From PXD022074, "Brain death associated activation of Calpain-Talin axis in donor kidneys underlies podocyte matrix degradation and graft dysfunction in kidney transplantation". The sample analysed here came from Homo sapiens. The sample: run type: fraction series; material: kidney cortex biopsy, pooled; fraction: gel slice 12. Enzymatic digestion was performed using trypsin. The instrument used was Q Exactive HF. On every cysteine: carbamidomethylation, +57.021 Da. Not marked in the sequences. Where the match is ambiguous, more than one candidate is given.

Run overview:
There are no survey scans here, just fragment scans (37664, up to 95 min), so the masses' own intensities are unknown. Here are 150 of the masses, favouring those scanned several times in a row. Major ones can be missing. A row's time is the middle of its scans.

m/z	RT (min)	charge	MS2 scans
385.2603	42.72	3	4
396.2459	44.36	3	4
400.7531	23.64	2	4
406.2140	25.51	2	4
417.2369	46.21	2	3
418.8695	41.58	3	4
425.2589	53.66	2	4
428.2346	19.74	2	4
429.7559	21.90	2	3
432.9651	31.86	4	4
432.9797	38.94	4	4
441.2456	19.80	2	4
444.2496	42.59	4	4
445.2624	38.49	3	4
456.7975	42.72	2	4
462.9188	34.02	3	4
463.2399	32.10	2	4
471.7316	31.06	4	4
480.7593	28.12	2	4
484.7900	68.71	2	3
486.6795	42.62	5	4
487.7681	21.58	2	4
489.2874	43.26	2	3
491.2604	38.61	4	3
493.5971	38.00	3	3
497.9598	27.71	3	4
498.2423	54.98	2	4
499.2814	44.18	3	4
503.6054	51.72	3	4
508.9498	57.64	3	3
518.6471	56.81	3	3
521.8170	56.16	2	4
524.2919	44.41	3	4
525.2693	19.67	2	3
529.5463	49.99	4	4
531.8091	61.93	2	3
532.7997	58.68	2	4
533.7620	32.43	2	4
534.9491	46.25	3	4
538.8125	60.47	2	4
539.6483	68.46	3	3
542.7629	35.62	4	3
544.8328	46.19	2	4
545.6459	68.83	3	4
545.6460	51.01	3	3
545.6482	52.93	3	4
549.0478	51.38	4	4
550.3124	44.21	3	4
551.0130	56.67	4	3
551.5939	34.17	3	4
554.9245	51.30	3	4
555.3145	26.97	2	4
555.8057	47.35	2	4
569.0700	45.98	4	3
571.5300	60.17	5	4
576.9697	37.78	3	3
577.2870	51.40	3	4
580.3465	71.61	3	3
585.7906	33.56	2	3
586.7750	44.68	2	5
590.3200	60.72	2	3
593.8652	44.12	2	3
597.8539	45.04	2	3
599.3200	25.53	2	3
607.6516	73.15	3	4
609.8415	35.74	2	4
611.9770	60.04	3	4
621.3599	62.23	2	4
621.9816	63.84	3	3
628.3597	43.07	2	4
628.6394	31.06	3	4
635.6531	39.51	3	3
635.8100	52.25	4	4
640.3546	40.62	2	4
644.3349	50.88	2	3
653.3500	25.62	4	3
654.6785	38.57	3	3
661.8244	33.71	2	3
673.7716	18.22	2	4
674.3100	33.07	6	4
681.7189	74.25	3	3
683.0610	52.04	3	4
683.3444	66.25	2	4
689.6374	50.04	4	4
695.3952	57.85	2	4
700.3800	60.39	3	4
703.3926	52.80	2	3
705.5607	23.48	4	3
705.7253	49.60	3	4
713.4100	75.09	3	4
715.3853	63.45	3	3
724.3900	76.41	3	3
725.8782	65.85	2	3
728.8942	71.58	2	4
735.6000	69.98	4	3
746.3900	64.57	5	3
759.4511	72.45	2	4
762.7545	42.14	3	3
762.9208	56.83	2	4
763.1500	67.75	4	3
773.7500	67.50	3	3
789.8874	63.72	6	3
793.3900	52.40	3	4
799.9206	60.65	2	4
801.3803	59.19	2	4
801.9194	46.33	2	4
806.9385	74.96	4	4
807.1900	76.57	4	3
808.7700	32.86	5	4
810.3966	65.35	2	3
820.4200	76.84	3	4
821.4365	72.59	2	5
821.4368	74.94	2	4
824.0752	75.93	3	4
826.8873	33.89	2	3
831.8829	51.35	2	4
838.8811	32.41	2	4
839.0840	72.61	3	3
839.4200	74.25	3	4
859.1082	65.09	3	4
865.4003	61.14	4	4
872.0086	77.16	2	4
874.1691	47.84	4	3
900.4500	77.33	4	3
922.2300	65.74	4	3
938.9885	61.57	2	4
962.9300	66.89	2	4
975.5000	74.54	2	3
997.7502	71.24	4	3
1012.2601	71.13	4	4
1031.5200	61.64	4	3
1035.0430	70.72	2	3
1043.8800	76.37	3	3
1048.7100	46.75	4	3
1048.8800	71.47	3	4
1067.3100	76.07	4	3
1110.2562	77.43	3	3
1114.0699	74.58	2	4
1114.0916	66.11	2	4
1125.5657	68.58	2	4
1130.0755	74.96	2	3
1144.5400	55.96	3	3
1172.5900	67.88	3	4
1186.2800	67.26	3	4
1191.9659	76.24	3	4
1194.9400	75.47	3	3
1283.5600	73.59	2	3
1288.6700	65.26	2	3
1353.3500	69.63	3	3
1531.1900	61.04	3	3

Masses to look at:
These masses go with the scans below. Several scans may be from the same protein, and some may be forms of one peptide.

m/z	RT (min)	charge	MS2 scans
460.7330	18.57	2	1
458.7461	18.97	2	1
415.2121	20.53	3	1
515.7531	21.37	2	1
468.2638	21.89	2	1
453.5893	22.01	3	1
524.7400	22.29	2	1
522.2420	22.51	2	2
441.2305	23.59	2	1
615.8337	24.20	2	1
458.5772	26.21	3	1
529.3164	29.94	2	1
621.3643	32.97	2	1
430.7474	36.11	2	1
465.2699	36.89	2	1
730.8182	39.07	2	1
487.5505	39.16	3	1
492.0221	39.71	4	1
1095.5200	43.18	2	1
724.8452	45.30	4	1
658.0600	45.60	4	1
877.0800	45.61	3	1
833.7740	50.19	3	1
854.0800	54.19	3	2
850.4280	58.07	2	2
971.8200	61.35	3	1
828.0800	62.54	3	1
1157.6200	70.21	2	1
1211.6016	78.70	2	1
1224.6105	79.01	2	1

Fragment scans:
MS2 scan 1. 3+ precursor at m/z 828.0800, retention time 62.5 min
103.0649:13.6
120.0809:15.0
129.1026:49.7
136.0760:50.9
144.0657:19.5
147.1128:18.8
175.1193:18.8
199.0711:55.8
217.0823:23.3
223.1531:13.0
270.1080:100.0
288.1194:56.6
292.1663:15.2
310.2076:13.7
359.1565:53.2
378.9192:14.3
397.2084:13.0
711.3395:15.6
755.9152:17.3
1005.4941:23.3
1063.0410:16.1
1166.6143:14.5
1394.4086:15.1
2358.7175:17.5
Peak labels:
147.1128: y1
397.2084: y3
1005.4941: y17^2+
217.0823: b2
288.1194: b3
359.1565: b4
129.1026: y1-H2O
292.1663: y2-H2O
199.0711: b2-H2O
270.1080: b3-H2O
136.0760: imm Y
Match: DTAALMDENNLKLDLLEANSYK via the M+1 peak, probability 90%

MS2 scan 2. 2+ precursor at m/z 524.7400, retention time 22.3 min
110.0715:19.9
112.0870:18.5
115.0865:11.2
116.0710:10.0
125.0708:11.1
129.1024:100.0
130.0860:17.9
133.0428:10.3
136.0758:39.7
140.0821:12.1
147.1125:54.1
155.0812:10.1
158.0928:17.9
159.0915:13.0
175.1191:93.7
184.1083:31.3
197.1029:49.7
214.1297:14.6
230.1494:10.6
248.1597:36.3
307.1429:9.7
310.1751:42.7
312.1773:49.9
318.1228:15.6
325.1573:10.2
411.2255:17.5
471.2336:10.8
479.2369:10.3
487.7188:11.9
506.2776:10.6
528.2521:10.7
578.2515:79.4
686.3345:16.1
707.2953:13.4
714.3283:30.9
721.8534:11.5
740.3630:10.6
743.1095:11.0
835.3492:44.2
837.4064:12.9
Peak labels:
175.1191: y1
578.2515: y4
707.2953: y5
835.3492: y6
214.1297: b2
471.2336: b4
528.2521: b5
714.3283: b6
158.0928: y1-NH3
318.1228: y2-NH3
487.7188: y7-NH3^2+
197.1029: b2-NH3
325.1573: b3-NH3
686.3345: a6
112.0870: imm R-NH3
133.0428: imm C(cam)
159.0915: imm W
Match: GRQEGWCR, probability 99%

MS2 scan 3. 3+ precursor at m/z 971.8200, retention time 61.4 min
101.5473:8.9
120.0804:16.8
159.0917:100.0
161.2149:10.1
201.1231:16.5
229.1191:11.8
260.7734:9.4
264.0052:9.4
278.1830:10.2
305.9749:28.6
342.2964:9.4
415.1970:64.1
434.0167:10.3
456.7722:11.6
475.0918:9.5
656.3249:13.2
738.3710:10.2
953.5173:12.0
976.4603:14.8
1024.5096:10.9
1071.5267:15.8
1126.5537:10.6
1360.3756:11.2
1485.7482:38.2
Peak labels:
738.3710: y5
976.4603: y7
1485.7482: y12
229.1191: b2
415.1970: b3
1071.5267: y8-H2O
1126.5537: y19-H2O^2+
201.1231: a2
656.3249: internal-PESKDV
120.0804: imm F
159.0917: imm W
Match: DIWVQEPESKDVPAVEITHTFWER via the M+2 peak, probability 60%; something else, probability 40%

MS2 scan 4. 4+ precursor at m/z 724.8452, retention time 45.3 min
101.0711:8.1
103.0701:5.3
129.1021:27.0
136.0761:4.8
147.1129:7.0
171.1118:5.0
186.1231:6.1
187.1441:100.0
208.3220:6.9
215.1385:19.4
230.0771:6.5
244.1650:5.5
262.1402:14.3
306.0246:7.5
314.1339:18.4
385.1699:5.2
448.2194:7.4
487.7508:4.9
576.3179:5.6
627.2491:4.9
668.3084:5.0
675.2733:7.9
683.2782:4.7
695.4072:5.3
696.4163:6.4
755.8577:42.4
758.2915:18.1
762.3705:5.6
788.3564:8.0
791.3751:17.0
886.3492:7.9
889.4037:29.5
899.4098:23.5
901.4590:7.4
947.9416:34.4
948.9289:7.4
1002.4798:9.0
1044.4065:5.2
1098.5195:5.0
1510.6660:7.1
Peak labels:
147.1129: y1
262.1402: y2
448.2194: y3
576.3179: y4
762.3705: y6
1098.5195: y9
755.8577: y12^2+
791.3751: y13^2+
899.4098: y15^2+
947.9416: y16^2+
215.1385: b2
889.4037: b8
1002.4798: b9
129.1021: y1-H2O
187.1441: a2
186.1231: internal-GK
230.0771: internal-DN
314.1339: internal-PTD
385.1699: internal-PTDA
101.0711: imm Q
Match: TIDNMGKEIPTDAPWEAQHADKWDK, probability 99%

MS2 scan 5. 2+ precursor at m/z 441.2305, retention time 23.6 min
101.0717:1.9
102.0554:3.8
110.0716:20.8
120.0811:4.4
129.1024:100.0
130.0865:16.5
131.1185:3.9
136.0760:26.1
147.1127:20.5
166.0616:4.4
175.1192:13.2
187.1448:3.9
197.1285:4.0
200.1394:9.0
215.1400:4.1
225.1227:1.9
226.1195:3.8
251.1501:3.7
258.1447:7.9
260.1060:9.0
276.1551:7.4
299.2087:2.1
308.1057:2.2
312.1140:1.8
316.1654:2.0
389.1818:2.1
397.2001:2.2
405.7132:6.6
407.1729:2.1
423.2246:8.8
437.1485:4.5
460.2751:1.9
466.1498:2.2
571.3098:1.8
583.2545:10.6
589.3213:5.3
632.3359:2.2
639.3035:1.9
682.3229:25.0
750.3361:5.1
Peak labels:
147.1127: y1
276.1551: y2
423.2246: y3
583.2545: y4
682.3229: y5
405.7132: y6^2+
200.1394: b2
299.2087: b3
129.1024: y1-H2O
130.0865: y1-NH3
258.1447: y2-H2O
397.2001: y6-NH3^2+
407.1729: internal-VCF
437.1485: internal-CFE
102.0554: imm E
120.0811: imm F
Match: AKVCFEK, probability 99%

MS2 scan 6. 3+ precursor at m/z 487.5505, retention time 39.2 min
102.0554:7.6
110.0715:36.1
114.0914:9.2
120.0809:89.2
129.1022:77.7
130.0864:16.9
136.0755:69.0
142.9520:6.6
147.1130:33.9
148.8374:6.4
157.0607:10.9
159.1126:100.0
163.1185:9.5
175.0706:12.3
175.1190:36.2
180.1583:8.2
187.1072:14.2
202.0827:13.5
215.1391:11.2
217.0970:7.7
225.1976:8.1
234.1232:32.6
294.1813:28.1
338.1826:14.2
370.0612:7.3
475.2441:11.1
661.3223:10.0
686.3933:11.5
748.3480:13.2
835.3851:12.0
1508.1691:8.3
Peak labels:
175.1190: y1
338.1826: y2
475.2441: y3
661.3223: y4
748.3480: y5
835.3851: y6
234.1232: a2
157.0607: internal-SS-H2O
175.0706: internal-SS
202.0827: internal-SN
110.0715: imm H
120.0809: imm F
136.0755: imm Y
Match: NFSNYSSWHYR, probability 98%

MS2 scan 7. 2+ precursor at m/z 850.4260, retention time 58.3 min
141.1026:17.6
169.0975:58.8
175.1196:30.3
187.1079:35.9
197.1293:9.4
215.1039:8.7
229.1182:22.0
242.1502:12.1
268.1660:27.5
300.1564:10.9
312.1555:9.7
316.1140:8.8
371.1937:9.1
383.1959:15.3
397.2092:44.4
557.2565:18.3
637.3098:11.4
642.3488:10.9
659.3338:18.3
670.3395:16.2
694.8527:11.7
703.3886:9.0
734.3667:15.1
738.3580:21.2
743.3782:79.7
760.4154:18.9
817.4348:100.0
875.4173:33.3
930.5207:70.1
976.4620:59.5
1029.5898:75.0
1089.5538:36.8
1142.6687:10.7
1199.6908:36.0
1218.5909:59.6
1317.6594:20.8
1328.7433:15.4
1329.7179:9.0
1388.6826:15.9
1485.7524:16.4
Peak labels:
175.1196: y1
637.3098: y4
738.3580: y5
875.4173: y6
976.4620: y7
1089.5538: y8
1218.5909: y9
1317.6594: y10
659.3338: y10^2+
694.8527: y11^2+
1485.7524: y12
743.3782: y12^2+
215.1039: b2
312.1555: b3
383.1959: b4
734.3667: y12-H2O^2+
187.1079: a2
141.1026: internal-PA-CO
169.0975: internal-PA
197.1293: internal-VP
229.1182: internal-VE
268.1660: internal-VPA
300.1564: internal-AVE
397.2092: internal-PAVE
Match: DVPAVEITHTFWER, probability 99%

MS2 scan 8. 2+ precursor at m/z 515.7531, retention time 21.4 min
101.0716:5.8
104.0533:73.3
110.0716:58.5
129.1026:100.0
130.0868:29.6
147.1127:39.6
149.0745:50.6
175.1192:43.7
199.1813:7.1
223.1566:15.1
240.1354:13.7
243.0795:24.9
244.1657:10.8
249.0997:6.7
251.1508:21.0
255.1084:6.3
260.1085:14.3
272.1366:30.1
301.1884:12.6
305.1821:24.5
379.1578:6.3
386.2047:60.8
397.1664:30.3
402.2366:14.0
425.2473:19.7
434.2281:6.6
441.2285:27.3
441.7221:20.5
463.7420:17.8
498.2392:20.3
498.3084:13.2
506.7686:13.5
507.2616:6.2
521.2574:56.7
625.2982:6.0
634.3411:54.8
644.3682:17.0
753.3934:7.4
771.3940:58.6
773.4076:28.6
Peak labels:
147.1127: y1
305.1821: y3
434.2281: y4
521.2574: y5
634.3411: y6
771.3940: y7
386.2047: y7^2+
260.1085: b2
397.1664: b3
129.1026: y1-H2O
130.0868: y1-NH3
753.3934: y7-H2O
441.2285: y8-H2O^2+
441.7221: y8-NH3^2+
243.0795: b2-NH3
379.1578: b3-H2O
223.1566: internal-HL-CO
251.1508: internal-HL
101.0716: imm Q
104.0533: imm M
110.0716: imm H
Match: MQHLSEGTK, probability 99%

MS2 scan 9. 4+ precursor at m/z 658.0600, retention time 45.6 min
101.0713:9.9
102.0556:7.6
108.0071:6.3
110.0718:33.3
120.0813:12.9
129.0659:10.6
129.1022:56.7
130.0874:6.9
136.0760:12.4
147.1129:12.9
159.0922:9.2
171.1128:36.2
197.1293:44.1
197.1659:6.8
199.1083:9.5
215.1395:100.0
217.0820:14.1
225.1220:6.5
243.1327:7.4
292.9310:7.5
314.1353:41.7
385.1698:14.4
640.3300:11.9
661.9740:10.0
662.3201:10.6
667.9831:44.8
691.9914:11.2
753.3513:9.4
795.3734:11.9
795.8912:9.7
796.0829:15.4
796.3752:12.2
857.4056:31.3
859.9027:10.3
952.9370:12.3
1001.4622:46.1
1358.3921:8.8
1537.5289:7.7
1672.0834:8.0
Peak labels:
147.1129: y1
753.3513: y6
795.3734: y13^2+
859.9027: y14^2+
952.9370: y15^2+
1001.4622: y16^2+
667.9831: y16^3+
243.1327: b2
129.1022: y1-H2O
130.0874: y1-NH3
225.1220: b2-H2O
102.0556: a1
215.1395: a2
171.1128: internal-PT-CO
199.1083: internal-PT
217.0820: internal-TD
314.1353: internal-PTD
385.1698: internal-PTDA
101.0713: imm Q
110.0718: imm H
159.0922: imm W
Match: EIPTDAPWEAQHADKWDKMTMK via the M+1 peak, probability 90%

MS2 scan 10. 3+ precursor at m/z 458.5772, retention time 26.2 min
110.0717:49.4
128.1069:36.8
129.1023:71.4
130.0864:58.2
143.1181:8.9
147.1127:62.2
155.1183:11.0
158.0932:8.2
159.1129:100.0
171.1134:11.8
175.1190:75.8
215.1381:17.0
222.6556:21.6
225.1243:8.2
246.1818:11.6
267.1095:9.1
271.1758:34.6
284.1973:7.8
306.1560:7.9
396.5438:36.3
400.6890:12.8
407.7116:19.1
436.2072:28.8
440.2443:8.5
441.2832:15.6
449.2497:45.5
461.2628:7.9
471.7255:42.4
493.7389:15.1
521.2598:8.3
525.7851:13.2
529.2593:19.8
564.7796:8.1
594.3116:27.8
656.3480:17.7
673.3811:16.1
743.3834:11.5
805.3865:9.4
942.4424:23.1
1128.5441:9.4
Peak labels:
147.1127: y1
246.1818: y2
159.1129: y3^2+
461.2628: y8^2+
525.7851: y9^2+
594.3116: y10^2+
396.5438: y10^3+
493.7389: b8^2+
529.2593: b9^2+
1128.5441: b10
564.7796: b10^2+
129.1023: y1-H2O
130.0864: y1-NH3
306.1560: b3-H2O
110.0717: imm H
Match: SVHETRFEAAVK, probability 99%

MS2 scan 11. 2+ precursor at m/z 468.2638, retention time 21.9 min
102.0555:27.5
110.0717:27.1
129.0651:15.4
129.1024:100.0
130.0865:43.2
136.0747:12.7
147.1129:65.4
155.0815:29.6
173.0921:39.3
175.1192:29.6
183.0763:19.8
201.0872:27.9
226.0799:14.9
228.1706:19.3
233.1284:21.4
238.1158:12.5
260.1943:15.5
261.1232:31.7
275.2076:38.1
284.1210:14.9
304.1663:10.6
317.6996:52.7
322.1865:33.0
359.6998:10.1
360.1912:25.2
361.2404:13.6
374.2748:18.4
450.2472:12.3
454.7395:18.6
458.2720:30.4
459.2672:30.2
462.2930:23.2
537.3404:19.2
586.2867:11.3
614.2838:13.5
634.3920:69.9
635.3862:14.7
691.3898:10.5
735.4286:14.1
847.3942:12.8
Peak labels:
147.1129: y1
275.2076: y2
374.2748: y3
537.3404: y4
634.3920: y5
317.6996: y5^2+
201.0872: b2
129.1024: y1-H2O
130.0865: y1-NH3
183.0763: b2-H2O
284.1210: b3-H2O
102.0555: a1
173.0921: a2
228.1706: internal-VK
233.1284: internal-PY-CO
261.1232: internal-PY
360.1912: internal-PYV
136.0747: imm Y
Match: EATPYVKK, probability 99%

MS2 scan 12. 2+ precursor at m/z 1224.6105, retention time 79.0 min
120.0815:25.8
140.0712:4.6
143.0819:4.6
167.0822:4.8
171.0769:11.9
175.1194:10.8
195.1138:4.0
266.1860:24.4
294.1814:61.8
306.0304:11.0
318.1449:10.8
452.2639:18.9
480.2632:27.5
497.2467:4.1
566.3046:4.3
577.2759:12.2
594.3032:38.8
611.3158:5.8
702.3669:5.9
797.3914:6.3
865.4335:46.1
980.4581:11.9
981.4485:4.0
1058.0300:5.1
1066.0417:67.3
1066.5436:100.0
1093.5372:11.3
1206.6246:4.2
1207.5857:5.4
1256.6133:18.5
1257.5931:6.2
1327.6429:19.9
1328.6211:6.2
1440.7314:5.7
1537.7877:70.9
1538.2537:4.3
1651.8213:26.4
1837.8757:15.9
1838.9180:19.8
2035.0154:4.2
Peak labels:
175.1194: y1
702.3669: y5
865.4335: y6
980.4581: y7
1093.5372: y8
1256.6133: y9
1327.6429: y10
1440.7314: y11
1537.7877: y12
1651.8213: y13
1837.8757: y14
1066.0417: y17^2+
171.0769: b2
318.1449: b3
611.3158: b6
797.3914: b7
143.0819: a2
195.1138: internal-PP
294.1814: internal-PPV
480.2632: internal-PPVW
594.3032: internal-PPVWN
120.0815: imm F
1066.5436: y17^2+ 13C
Match: (+42.01)-GAFPPVWNPIAYLDYNNLWR, probability 80%; something else, probability 20%

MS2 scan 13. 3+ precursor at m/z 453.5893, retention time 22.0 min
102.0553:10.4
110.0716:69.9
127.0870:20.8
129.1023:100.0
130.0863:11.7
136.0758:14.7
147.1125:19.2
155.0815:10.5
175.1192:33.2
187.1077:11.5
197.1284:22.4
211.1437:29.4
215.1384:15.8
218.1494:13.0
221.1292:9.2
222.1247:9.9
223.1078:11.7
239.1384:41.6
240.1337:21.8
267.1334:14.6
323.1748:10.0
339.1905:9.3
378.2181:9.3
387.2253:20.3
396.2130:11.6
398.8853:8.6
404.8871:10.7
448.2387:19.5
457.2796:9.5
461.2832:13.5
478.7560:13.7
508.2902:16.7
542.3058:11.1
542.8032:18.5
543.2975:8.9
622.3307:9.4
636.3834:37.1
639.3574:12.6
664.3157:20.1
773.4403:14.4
Peak labels:
147.1125: y1
636.3834: y5
773.4403: y6
387.2253: y6^2+
129.1023: y1-H2O
130.0863: y1-NH3
378.2181: y6-H2O^2+
542.3058: y9-H2O^2+
542.8032: y9-NH3^2+
240.1337: b2-H2O
102.0553: a1
457.2796: internal-KQTV
110.0716: imm H
Match: EKQTVHSVFRK, probability 90%

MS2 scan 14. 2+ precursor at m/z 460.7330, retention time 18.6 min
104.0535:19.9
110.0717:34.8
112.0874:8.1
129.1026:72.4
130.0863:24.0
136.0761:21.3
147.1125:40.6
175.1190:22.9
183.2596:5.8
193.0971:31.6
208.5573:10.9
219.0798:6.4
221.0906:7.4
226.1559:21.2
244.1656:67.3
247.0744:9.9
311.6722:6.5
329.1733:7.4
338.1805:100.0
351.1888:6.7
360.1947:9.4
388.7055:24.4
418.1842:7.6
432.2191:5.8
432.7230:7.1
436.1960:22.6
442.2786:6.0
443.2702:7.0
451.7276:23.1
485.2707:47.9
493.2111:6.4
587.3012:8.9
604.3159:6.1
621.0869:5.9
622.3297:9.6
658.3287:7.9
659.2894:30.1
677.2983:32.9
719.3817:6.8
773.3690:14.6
Peak labels:
147.1125: y1
244.1656: y2
485.2707: y5
622.3297: y6
311.6722: y6^2+
719.3817: y7
360.1947: y7^2+
388.7055: y8^2+
432.2191: y9^2+
436.1960: b5
493.2111: b6
677.2983: b8
129.1026: y1-H2O
130.0863: y1-NH3
226.1559: y2-H2O
604.3159: y6-H2O
351.1888: y7-H2O^2+
418.1842: b5-H2O
659.2894: b8-H2O
451.7276: precursor-H2O^2+
110.0717: imm H
Match: GSGPHGPSPK, probability 99%

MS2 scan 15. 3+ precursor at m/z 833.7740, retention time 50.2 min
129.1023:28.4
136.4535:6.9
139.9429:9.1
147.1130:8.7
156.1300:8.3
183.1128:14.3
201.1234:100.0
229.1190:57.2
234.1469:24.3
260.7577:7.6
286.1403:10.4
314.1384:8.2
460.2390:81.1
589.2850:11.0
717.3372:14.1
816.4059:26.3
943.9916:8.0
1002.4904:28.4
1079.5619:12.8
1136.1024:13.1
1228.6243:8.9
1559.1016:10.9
Peak labels:
147.1130: y1
234.1469: y2
460.2390: y4
589.2850: y5
717.3372: y6
816.4059: y7
1002.4904: y8
1079.5619: y19^2+
1136.1024: y20^2+
229.1190: b2
129.1023: y1-H2O
286.1403: y5-H2O^2+
201.1234: a2
Match: EVLN(+0.98)GLGKVTEKDIWVQEPESK, probability 90%

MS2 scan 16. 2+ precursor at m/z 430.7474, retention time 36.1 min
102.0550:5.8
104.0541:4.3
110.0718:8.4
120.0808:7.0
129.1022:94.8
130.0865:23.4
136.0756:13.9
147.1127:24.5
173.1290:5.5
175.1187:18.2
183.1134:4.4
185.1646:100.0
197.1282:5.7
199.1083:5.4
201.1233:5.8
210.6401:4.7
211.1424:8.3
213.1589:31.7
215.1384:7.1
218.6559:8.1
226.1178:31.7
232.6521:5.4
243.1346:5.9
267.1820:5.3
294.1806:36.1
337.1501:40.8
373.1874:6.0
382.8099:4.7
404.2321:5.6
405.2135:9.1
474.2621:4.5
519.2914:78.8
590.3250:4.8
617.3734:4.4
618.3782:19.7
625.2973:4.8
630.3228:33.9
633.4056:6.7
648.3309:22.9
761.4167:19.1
Peak labels:
147.1127: y1
294.1806: y2
519.2914: y4
648.3309: y5
761.4167: y6
213.1589: b2
129.1022: y1-H2O
130.0865: y1-NH3
405.2135: y3-NH3
630.3228: y5-H2O
185.1646: a2
215.1384: internal-LE-CO
226.1178: internal-PQ
243.1346: internal-LE
373.1874: internal-PQF
102.0550: imm E
120.0808: imm F
Match: VLEPQFK, probability 98%

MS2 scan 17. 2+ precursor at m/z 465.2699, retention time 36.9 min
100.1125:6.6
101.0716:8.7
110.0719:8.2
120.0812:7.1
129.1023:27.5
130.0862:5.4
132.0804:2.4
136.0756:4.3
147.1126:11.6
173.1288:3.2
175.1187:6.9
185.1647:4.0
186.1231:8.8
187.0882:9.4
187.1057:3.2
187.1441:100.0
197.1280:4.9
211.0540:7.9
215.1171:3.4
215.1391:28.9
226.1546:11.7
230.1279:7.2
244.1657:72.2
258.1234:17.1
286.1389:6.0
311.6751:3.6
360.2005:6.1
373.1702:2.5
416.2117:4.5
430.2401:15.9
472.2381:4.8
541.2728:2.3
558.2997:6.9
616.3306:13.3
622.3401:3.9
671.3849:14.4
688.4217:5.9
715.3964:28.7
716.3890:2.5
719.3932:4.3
Peak labels:
147.1126: y1
244.1657: y2
416.2117: y4
616.3306: y6
715.3964: y7
215.1391: b2
129.1023: y1-H2O
130.0862: y1-NH3
226.1546: y2-H2O
197.1280: b2-H2O
187.1441: a2
187.1057: internal-VS
286.1389: internal-IGD
373.1702: internal-SIGD
Match: TIVSIGDPK, probability 99%

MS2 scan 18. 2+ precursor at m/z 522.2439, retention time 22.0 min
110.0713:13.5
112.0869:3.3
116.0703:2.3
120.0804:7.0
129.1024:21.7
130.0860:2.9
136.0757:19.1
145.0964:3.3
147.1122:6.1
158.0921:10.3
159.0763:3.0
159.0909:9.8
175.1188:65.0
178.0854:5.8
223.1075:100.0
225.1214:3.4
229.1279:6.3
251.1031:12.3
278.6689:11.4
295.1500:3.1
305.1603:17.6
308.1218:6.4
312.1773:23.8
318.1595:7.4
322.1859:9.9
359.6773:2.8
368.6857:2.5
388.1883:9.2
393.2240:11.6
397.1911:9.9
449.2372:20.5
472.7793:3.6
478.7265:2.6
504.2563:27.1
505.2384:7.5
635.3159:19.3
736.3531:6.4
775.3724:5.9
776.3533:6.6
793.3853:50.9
Peak labels:
175.1188: y1
312.1773: y2
449.2372: y3
635.3159: y4
318.1595: y4^2+
736.3531: y5
368.6857: y5^2+
793.3853: y6
397.1911: y6^2+
478.7265: y7^2+
251.1031: b2
308.1218: b3
158.0921: y1-NH3
295.1500: y2-NH3
359.6773: y5-H2O^2+
775.3724: y6-H2O
776.3533: y6-NH3
388.1883: y6-H2O^2+
223.1075: a2
159.0763: internal-GT
110.0713: imm H
112.0869: imm R-NH3
136.0757: imm Y
159.0909: imm W
Match: SYGTWHHR, probability 99%

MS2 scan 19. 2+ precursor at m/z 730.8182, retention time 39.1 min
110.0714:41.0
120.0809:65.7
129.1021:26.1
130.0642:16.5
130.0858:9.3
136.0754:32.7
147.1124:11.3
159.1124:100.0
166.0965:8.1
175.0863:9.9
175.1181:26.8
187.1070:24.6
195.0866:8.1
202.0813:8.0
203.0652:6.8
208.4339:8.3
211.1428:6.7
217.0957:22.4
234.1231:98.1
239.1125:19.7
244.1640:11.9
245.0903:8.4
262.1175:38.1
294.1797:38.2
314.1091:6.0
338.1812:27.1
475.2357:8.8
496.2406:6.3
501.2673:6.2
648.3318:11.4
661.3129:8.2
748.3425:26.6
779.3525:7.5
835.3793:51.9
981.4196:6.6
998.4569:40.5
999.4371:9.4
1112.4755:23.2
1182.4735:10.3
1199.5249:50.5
The same neutral mass as scan 6, at another charge and at about the same time. Recurring here: that scan's y1, y2, y3, y4, y5 and y6.
Peak labels:
175.1181: y1
338.1812: y2
475.2357: y3
661.3129: y4
748.3425: y5
835.3793: y6
998.4569: y7
1112.4755: y8
1199.5249: y9
262.1175: b2
981.4196: y7-NH3
1182.4735: y9-NH3
245.0903: b2-NH3
234.1231: a2
202.0813: internal-SN
110.0714: imm H
120.0809: imm F
136.0754: imm Y
Match: NFSNYSSWHYR, probability 99%

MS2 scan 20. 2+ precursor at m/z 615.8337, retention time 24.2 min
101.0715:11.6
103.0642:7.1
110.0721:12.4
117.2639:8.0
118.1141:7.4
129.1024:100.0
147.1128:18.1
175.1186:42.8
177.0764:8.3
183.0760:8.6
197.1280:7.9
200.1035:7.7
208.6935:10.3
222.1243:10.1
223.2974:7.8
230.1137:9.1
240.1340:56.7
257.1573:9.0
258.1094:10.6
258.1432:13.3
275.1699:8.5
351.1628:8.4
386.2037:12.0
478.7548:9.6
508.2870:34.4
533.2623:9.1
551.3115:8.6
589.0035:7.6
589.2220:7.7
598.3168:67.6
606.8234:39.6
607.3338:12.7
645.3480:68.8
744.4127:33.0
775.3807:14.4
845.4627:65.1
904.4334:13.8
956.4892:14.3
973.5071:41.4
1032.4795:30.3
Peak labels:
175.1186: y1
508.2870: y4
645.3480: y5
744.4127: y6
845.4627: y7
551.3115: y9^2+
258.1432: b2
386.2037: b3
956.4892: y8-NH3
478.7548: y8-NH3^2+
240.1340: b2-H2O
606.8234: precursor-H2O^2+
230.1137: internal-QT
101.0715: imm Q
110.0721: imm H
Match: EKQTVHSVFR, probability 99%

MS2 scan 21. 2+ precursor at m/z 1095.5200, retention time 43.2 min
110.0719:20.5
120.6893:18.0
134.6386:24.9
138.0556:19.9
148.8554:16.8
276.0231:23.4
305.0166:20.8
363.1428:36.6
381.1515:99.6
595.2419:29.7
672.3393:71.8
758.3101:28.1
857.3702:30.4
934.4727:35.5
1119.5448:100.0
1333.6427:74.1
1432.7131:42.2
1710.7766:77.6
Peak labels:
672.3393: y6
934.4727: y8
1119.5448: y11
1333.6427: y13
1432.7131: y14
1710.7766: y16
381.1515: b3
595.2419: b5
758.3101: b6
857.3702: b7
363.1428: b3-H2O
110.0719: imm H
Match: NEHVDYVDVGGAYVGPTQNR, probability 90%

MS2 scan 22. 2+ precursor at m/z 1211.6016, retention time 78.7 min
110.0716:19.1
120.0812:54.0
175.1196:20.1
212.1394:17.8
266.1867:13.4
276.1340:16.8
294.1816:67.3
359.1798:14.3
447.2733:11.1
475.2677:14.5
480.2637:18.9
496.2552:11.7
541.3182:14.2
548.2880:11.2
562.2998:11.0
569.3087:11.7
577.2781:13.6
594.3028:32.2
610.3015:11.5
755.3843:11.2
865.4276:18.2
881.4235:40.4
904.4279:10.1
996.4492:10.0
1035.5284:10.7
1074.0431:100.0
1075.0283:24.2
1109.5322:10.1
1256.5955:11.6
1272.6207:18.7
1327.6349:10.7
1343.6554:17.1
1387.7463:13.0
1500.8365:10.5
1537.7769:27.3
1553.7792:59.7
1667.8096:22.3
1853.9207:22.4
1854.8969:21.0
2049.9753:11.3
Peak labels:
175.1196: y1
881.4235: y6
996.4492: y7
1109.5322: y8
1272.6207: y9
1343.6554: y10
1553.7792: y12
1667.8096: y13
1853.9207: y14
1074.0431: y17^2+
276.1340: b3
569.3087: b6
755.3843: b7
359.1798: y2-H2O
294.1816: internal-PPV
480.2637: internal-PPVW
594.3028: internal-PPVWN
120.0812: imm F
Match: GAFPPVWNPIAYLDYNNLW(+15.99)R, probability 70%; something else, probability 30%

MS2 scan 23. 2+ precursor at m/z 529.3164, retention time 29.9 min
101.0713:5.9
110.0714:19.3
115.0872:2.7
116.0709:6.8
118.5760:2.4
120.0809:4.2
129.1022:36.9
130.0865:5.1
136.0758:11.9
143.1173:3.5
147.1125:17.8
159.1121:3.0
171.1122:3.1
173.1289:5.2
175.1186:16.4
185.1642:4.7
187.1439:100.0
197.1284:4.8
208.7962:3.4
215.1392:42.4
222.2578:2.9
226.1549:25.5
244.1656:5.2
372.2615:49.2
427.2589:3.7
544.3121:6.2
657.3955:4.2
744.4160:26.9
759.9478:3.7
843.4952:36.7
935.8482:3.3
Compared with scan 17, the neutral mass is about 128.09 Da heavier. Shared peaks include scan 17's b2 and y1. Moved by the same mass: that scan's y2 to 372.2615 (y3 here), y4 to 544.3121 (y5 here), y7 to 843.4952 (y8 here).
Peak labels:
147.1125: y1
372.2615: y3
544.3121: y5
657.3955: y6
843.4952: y8
215.1392: b2
129.1022: y1-H2O
130.0865: y1-NH3
197.1284: b2-H2O
187.1439: a2
143.1173: internal-IG-CO
171.1122: internal-IG
226.1549: internal-PK
Match: TIVSIGDPKK, probability 99%

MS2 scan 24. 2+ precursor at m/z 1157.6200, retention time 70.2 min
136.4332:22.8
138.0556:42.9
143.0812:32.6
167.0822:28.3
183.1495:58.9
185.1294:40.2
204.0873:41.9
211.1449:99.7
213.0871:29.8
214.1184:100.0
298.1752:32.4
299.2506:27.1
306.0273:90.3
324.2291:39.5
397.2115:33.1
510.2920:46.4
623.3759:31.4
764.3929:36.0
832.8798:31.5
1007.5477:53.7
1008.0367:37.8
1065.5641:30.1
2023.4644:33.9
Peak labels:
764.3929: y12^2+
1007.5477: y16^2+
185.1294: b2
397.2115: b4
510.2920: b5
623.3759: b6
324.2291: internal-PLL
Match: ALDPLLYEKETLQYFQTLK via the M+1 peak, probability 45%; ALDPLLYEKETLQ(+0.98)YFQTLK, probability 25%; ALDPLLYEKETLQYFQ(+0.98)TLK, probability 20%; something else, probability 10%
A deamidated peptide is hard to tell from a heavier isotope of the unmodified one.

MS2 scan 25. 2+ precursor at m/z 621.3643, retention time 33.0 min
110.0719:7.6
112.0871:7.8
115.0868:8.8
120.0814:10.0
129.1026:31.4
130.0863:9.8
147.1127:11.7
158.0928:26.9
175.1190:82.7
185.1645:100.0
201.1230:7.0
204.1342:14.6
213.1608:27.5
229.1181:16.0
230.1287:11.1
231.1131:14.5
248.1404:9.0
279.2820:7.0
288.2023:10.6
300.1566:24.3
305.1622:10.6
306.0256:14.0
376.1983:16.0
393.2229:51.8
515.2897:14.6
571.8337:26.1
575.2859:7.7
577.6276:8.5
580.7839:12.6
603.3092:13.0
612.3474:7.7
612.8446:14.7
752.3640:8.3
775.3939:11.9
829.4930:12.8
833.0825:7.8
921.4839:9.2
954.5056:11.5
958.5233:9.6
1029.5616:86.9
Peak labels:
147.1127: y1
204.1342: y2
829.4930: y7
958.5233: y8
1029.5616: y9
515.2897: y9^2+
571.8337: y10^2+
213.1608: b2
129.1026: y1-H2O
130.0863: y1-NH3
185.1645: a2
612.3474: precursor-H2O^2+
612.8446: precursor-NH3^2+
201.1230: internal-EV-CO
229.1181: internal-EV
300.1566: internal-AEV
112.0871: imm R-NH3
Match: VIAEVREQLGK, probability 99%

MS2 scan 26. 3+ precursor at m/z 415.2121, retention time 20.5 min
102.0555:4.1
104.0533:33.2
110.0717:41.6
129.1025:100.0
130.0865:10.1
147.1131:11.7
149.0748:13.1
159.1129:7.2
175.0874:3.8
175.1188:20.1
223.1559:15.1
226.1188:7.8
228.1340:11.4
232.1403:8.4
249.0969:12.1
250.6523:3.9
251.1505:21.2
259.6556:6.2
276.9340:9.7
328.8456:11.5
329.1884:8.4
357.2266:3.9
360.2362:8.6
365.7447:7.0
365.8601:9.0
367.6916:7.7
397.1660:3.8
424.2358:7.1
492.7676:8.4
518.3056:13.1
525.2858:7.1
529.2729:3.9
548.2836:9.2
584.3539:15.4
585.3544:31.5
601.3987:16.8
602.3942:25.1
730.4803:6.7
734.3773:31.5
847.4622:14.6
Against scan 8, the neutral mass is about 213.12 Da heavier. Recurring here: scan 8's b3. Shifted by that mass, divided by the ion's charge: scan 8's y1 to 360.2362 (y3 here), y3 to 518.3056 (y5 here), y5 to 734.3773 (y7 here), y6 to 847.4622 (y8 here), y7^2+ to 492.7676 (y9^2+ here).
Peak labels:
175.1188: y1
232.1403: y2
360.2362: y3
518.3056: y5
259.6556: y5^2+
734.3773: y7
367.6916: y7^2+
847.4622: y8
424.2358: y8^2+
492.7676: y9^2+
328.8456: y9^3+
397.1660: b3
250.6523: y5-H2O^2+
548.2836: y10-NH3^2+
102.0555: imm E
104.0533: imm M
110.0717: imm H
Match: MQHLSEGTKGR, probability 99%

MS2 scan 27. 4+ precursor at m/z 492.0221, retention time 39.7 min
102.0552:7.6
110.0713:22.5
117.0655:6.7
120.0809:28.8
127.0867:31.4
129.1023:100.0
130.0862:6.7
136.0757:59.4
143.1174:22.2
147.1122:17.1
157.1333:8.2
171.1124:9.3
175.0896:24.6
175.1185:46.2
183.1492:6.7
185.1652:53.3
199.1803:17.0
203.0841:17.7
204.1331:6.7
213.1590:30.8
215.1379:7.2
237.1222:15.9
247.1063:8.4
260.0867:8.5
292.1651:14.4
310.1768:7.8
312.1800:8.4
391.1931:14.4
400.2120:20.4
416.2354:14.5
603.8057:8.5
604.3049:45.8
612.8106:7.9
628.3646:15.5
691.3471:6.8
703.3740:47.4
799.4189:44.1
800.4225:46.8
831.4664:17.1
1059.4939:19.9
Peak labels:
175.1185: y1
391.1931: y3
604.3049: y5
703.3740: y6
831.4664: y7
416.2354: y7^2+
612.8106: y10^2+
628.3646: b6
237.1222: y4-NH3^2+
603.8057: y10-H2O^2+
102.0552: imm E
136.0757: imm Y
Match: LSKELGIETYKVNVSER, probability 90%

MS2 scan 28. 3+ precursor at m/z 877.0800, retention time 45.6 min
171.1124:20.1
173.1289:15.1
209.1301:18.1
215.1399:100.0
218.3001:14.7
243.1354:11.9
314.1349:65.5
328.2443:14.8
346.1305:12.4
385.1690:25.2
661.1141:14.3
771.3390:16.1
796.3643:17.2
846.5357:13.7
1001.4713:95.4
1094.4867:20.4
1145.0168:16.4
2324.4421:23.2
Peak labels:
1001.4713: y16^2+
1094.4867: y18^2+
1145.0168: y19^2+
243.1354: b2
215.1399: a2
314.1349: internal-PTD
385.1690: internal-PTDA
Match: EIPTDAPWEAQHADKWDKMTMK via the M+1 peak, probability 60%; something else, probability 40%

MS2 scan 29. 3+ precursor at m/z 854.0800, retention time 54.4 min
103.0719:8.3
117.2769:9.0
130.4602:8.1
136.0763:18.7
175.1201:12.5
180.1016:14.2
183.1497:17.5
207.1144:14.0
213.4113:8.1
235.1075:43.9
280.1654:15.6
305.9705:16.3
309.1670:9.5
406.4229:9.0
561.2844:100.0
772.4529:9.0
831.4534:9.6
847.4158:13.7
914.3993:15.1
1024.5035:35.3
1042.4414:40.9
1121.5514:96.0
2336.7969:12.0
Peak labels:
175.1201: y1
1121.5514: y10
561.2844: y10^2+
Match: STQIENQHQGAQDTSDLMSPSKR via the M+2 peak, probability 45%; LRPDIRGMENGNMDLASQEKER via the M+1 peak, probability 15%; something else, probability 40%
More than one sequence is compatible with the scan.

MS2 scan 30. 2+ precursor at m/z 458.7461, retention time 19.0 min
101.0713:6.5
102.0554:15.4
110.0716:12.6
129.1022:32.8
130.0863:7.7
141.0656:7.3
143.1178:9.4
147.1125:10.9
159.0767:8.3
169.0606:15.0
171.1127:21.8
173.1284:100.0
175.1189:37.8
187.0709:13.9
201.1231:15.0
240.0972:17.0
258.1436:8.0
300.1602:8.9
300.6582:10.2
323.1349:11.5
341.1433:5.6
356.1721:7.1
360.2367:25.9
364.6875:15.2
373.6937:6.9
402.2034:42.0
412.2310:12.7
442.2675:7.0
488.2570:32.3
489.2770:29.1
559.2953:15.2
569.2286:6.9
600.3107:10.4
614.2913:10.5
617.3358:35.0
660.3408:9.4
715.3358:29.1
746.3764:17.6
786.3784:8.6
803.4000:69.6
Peak labels:
175.1189: y1
360.2367: y3
489.2770: y4
617.3358: y5
746.3764: y6
373.6937: y6^2+
803.4000: y7
402.2034: y7^2+
171.1127: b2
600.3107: y5-NH3
300.6582: y5-NH3^2+
364.6875: y6-H2O^2+
786.3784: y7-NH3
143.1178: a2
159.0767: internal-GE-CO
169.0606: internal-GE-H2O
187.0709: internal-GE
101.0713: imm Q
102.0554: imm E
Match: LGEQEGKR, probability 99%

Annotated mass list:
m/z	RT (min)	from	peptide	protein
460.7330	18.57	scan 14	GSGPHGPSPK	GALNT11
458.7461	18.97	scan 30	LGEQEGKR	KPNA6
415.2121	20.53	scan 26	MQHLSEGTKGR	ACBD5
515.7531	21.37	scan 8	MQHLSEGTK	ACBD5
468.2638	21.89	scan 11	EATPYVKK	SNTB1
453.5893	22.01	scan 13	EKQTVHSVFRK	ABCD3
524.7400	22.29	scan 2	GRQEGWCR	RABGGTA
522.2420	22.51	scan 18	SYGTWHHR	RABGGTA
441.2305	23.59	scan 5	AKVCFEK	IFIT3 (or a close relative)
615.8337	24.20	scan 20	EKQTVHSVFR	ABCD3
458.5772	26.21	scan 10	SVHETRFEAAVK	ACBD5
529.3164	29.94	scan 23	TIVSIGDPKK	PAK2
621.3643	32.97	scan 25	VIAEVREQLGK	SNTB1
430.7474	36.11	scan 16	VLEPQFK	GALNT11
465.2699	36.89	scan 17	TIVSIGDPK	PAK2
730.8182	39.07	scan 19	NFSNYSSWHYR	RABGGTA
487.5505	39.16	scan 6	NFSNYSSWHYR	RABGGTA
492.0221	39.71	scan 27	LSKELGIETYKVNVSER	MAOA
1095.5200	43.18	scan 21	NEHVDYVDVGGAYVGPTQNR	MAOA
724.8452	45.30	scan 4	TIDNMGKEIPTDAPWEAQHADKWDK	MAOA
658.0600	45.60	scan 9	EIPTDAPWEAQHADKWDKMTMK via the M+1 peak	MAOA
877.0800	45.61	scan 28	EIPTDAPWEAQHADKWDKMTMK via the M+1 peak (uncertain)	MAOA, if the peptide is right
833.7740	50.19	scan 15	EVLN(+0.98)GLGKVTEKDIWVQEPESK	MAOA
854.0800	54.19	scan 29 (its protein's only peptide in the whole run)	STQIENQHQGAQDTSDLMSPSKR via the M+2 peak (only a guess)	INTS10, if the peptide is right (rests on one peptide)
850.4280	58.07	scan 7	DVPAVEITHTFWER	MAOA
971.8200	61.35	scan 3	DIWVQEPESKDVPAVEITHTFWER via the M+2 peak (uncertain)	MAOA, if the peptide is right
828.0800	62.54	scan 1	DTAALMDENNLKLDLLEANSYK via the M+1 peak	NOSTRIN
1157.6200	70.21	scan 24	ALDPLLYEKETLQYFQTLK via the M+1 peak (uncertain)	RABGGTA
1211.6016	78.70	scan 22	GAFPPVWNPIAYLDYNNLW(+15.99)R (uncertain)	MAOA, if the peptide is right
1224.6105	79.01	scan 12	(+42.01)-GAFPPVWNPIAYLDYNNLWR (uncertain)	MAOA, if the peptide is right

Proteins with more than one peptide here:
- Scans 2, 6, 18, 19 and 24: 4 peptides of Geranylgeranyl transferase type-2 subunit alpha (RABGGTA, Q92696). These scans cover residues 106-113, 174-184, 336-343 and 394-412 of its 567 residues.
- Scans 4, 7, 9, 15, 21 and 27: 6 peptides of Amine oxidase [flavin-containing] A (MAOA, P21397). These scans cover residues 57-76, 80-96, 130-158 and 458-493 of its 527 residues. Scans 3, 12, 22 and 28 may belong here too.
- Scans 8, 10 and 26: 3 peptides of Acyl-CoA-binding domain-containing protein 5 (ACBD5, Q5T8D3). These scans cover residues 39-50 and 414-424 of its 534 residues.
- Scans 11 and 25: 2 peptides of Beta-1-syntrophin (SNTB1, Q13884). These scans cover residues 196-203 and 304-314 of its 538 residues.
- Scans 13 and 20: 2 peptides of ATP-binding cassette sub-family D member 3 (ABCD3, P28288). These scans cover residues 288-298 of its 659 residues.
- Scans 14 and 16: 2 peptides of Polypeptide N-acetylgalactosaminyltransferase 11 (GALNT11, Q8NCW6). These scans cover residues 44-53 and 66-72 of its 608 residues.
- Scans 17 and 23: 2 peptides of Serine/threonine-protein kinase PAK 2 (PAK2, Q13177). These scans cover residues 238-247 of its 524 residues.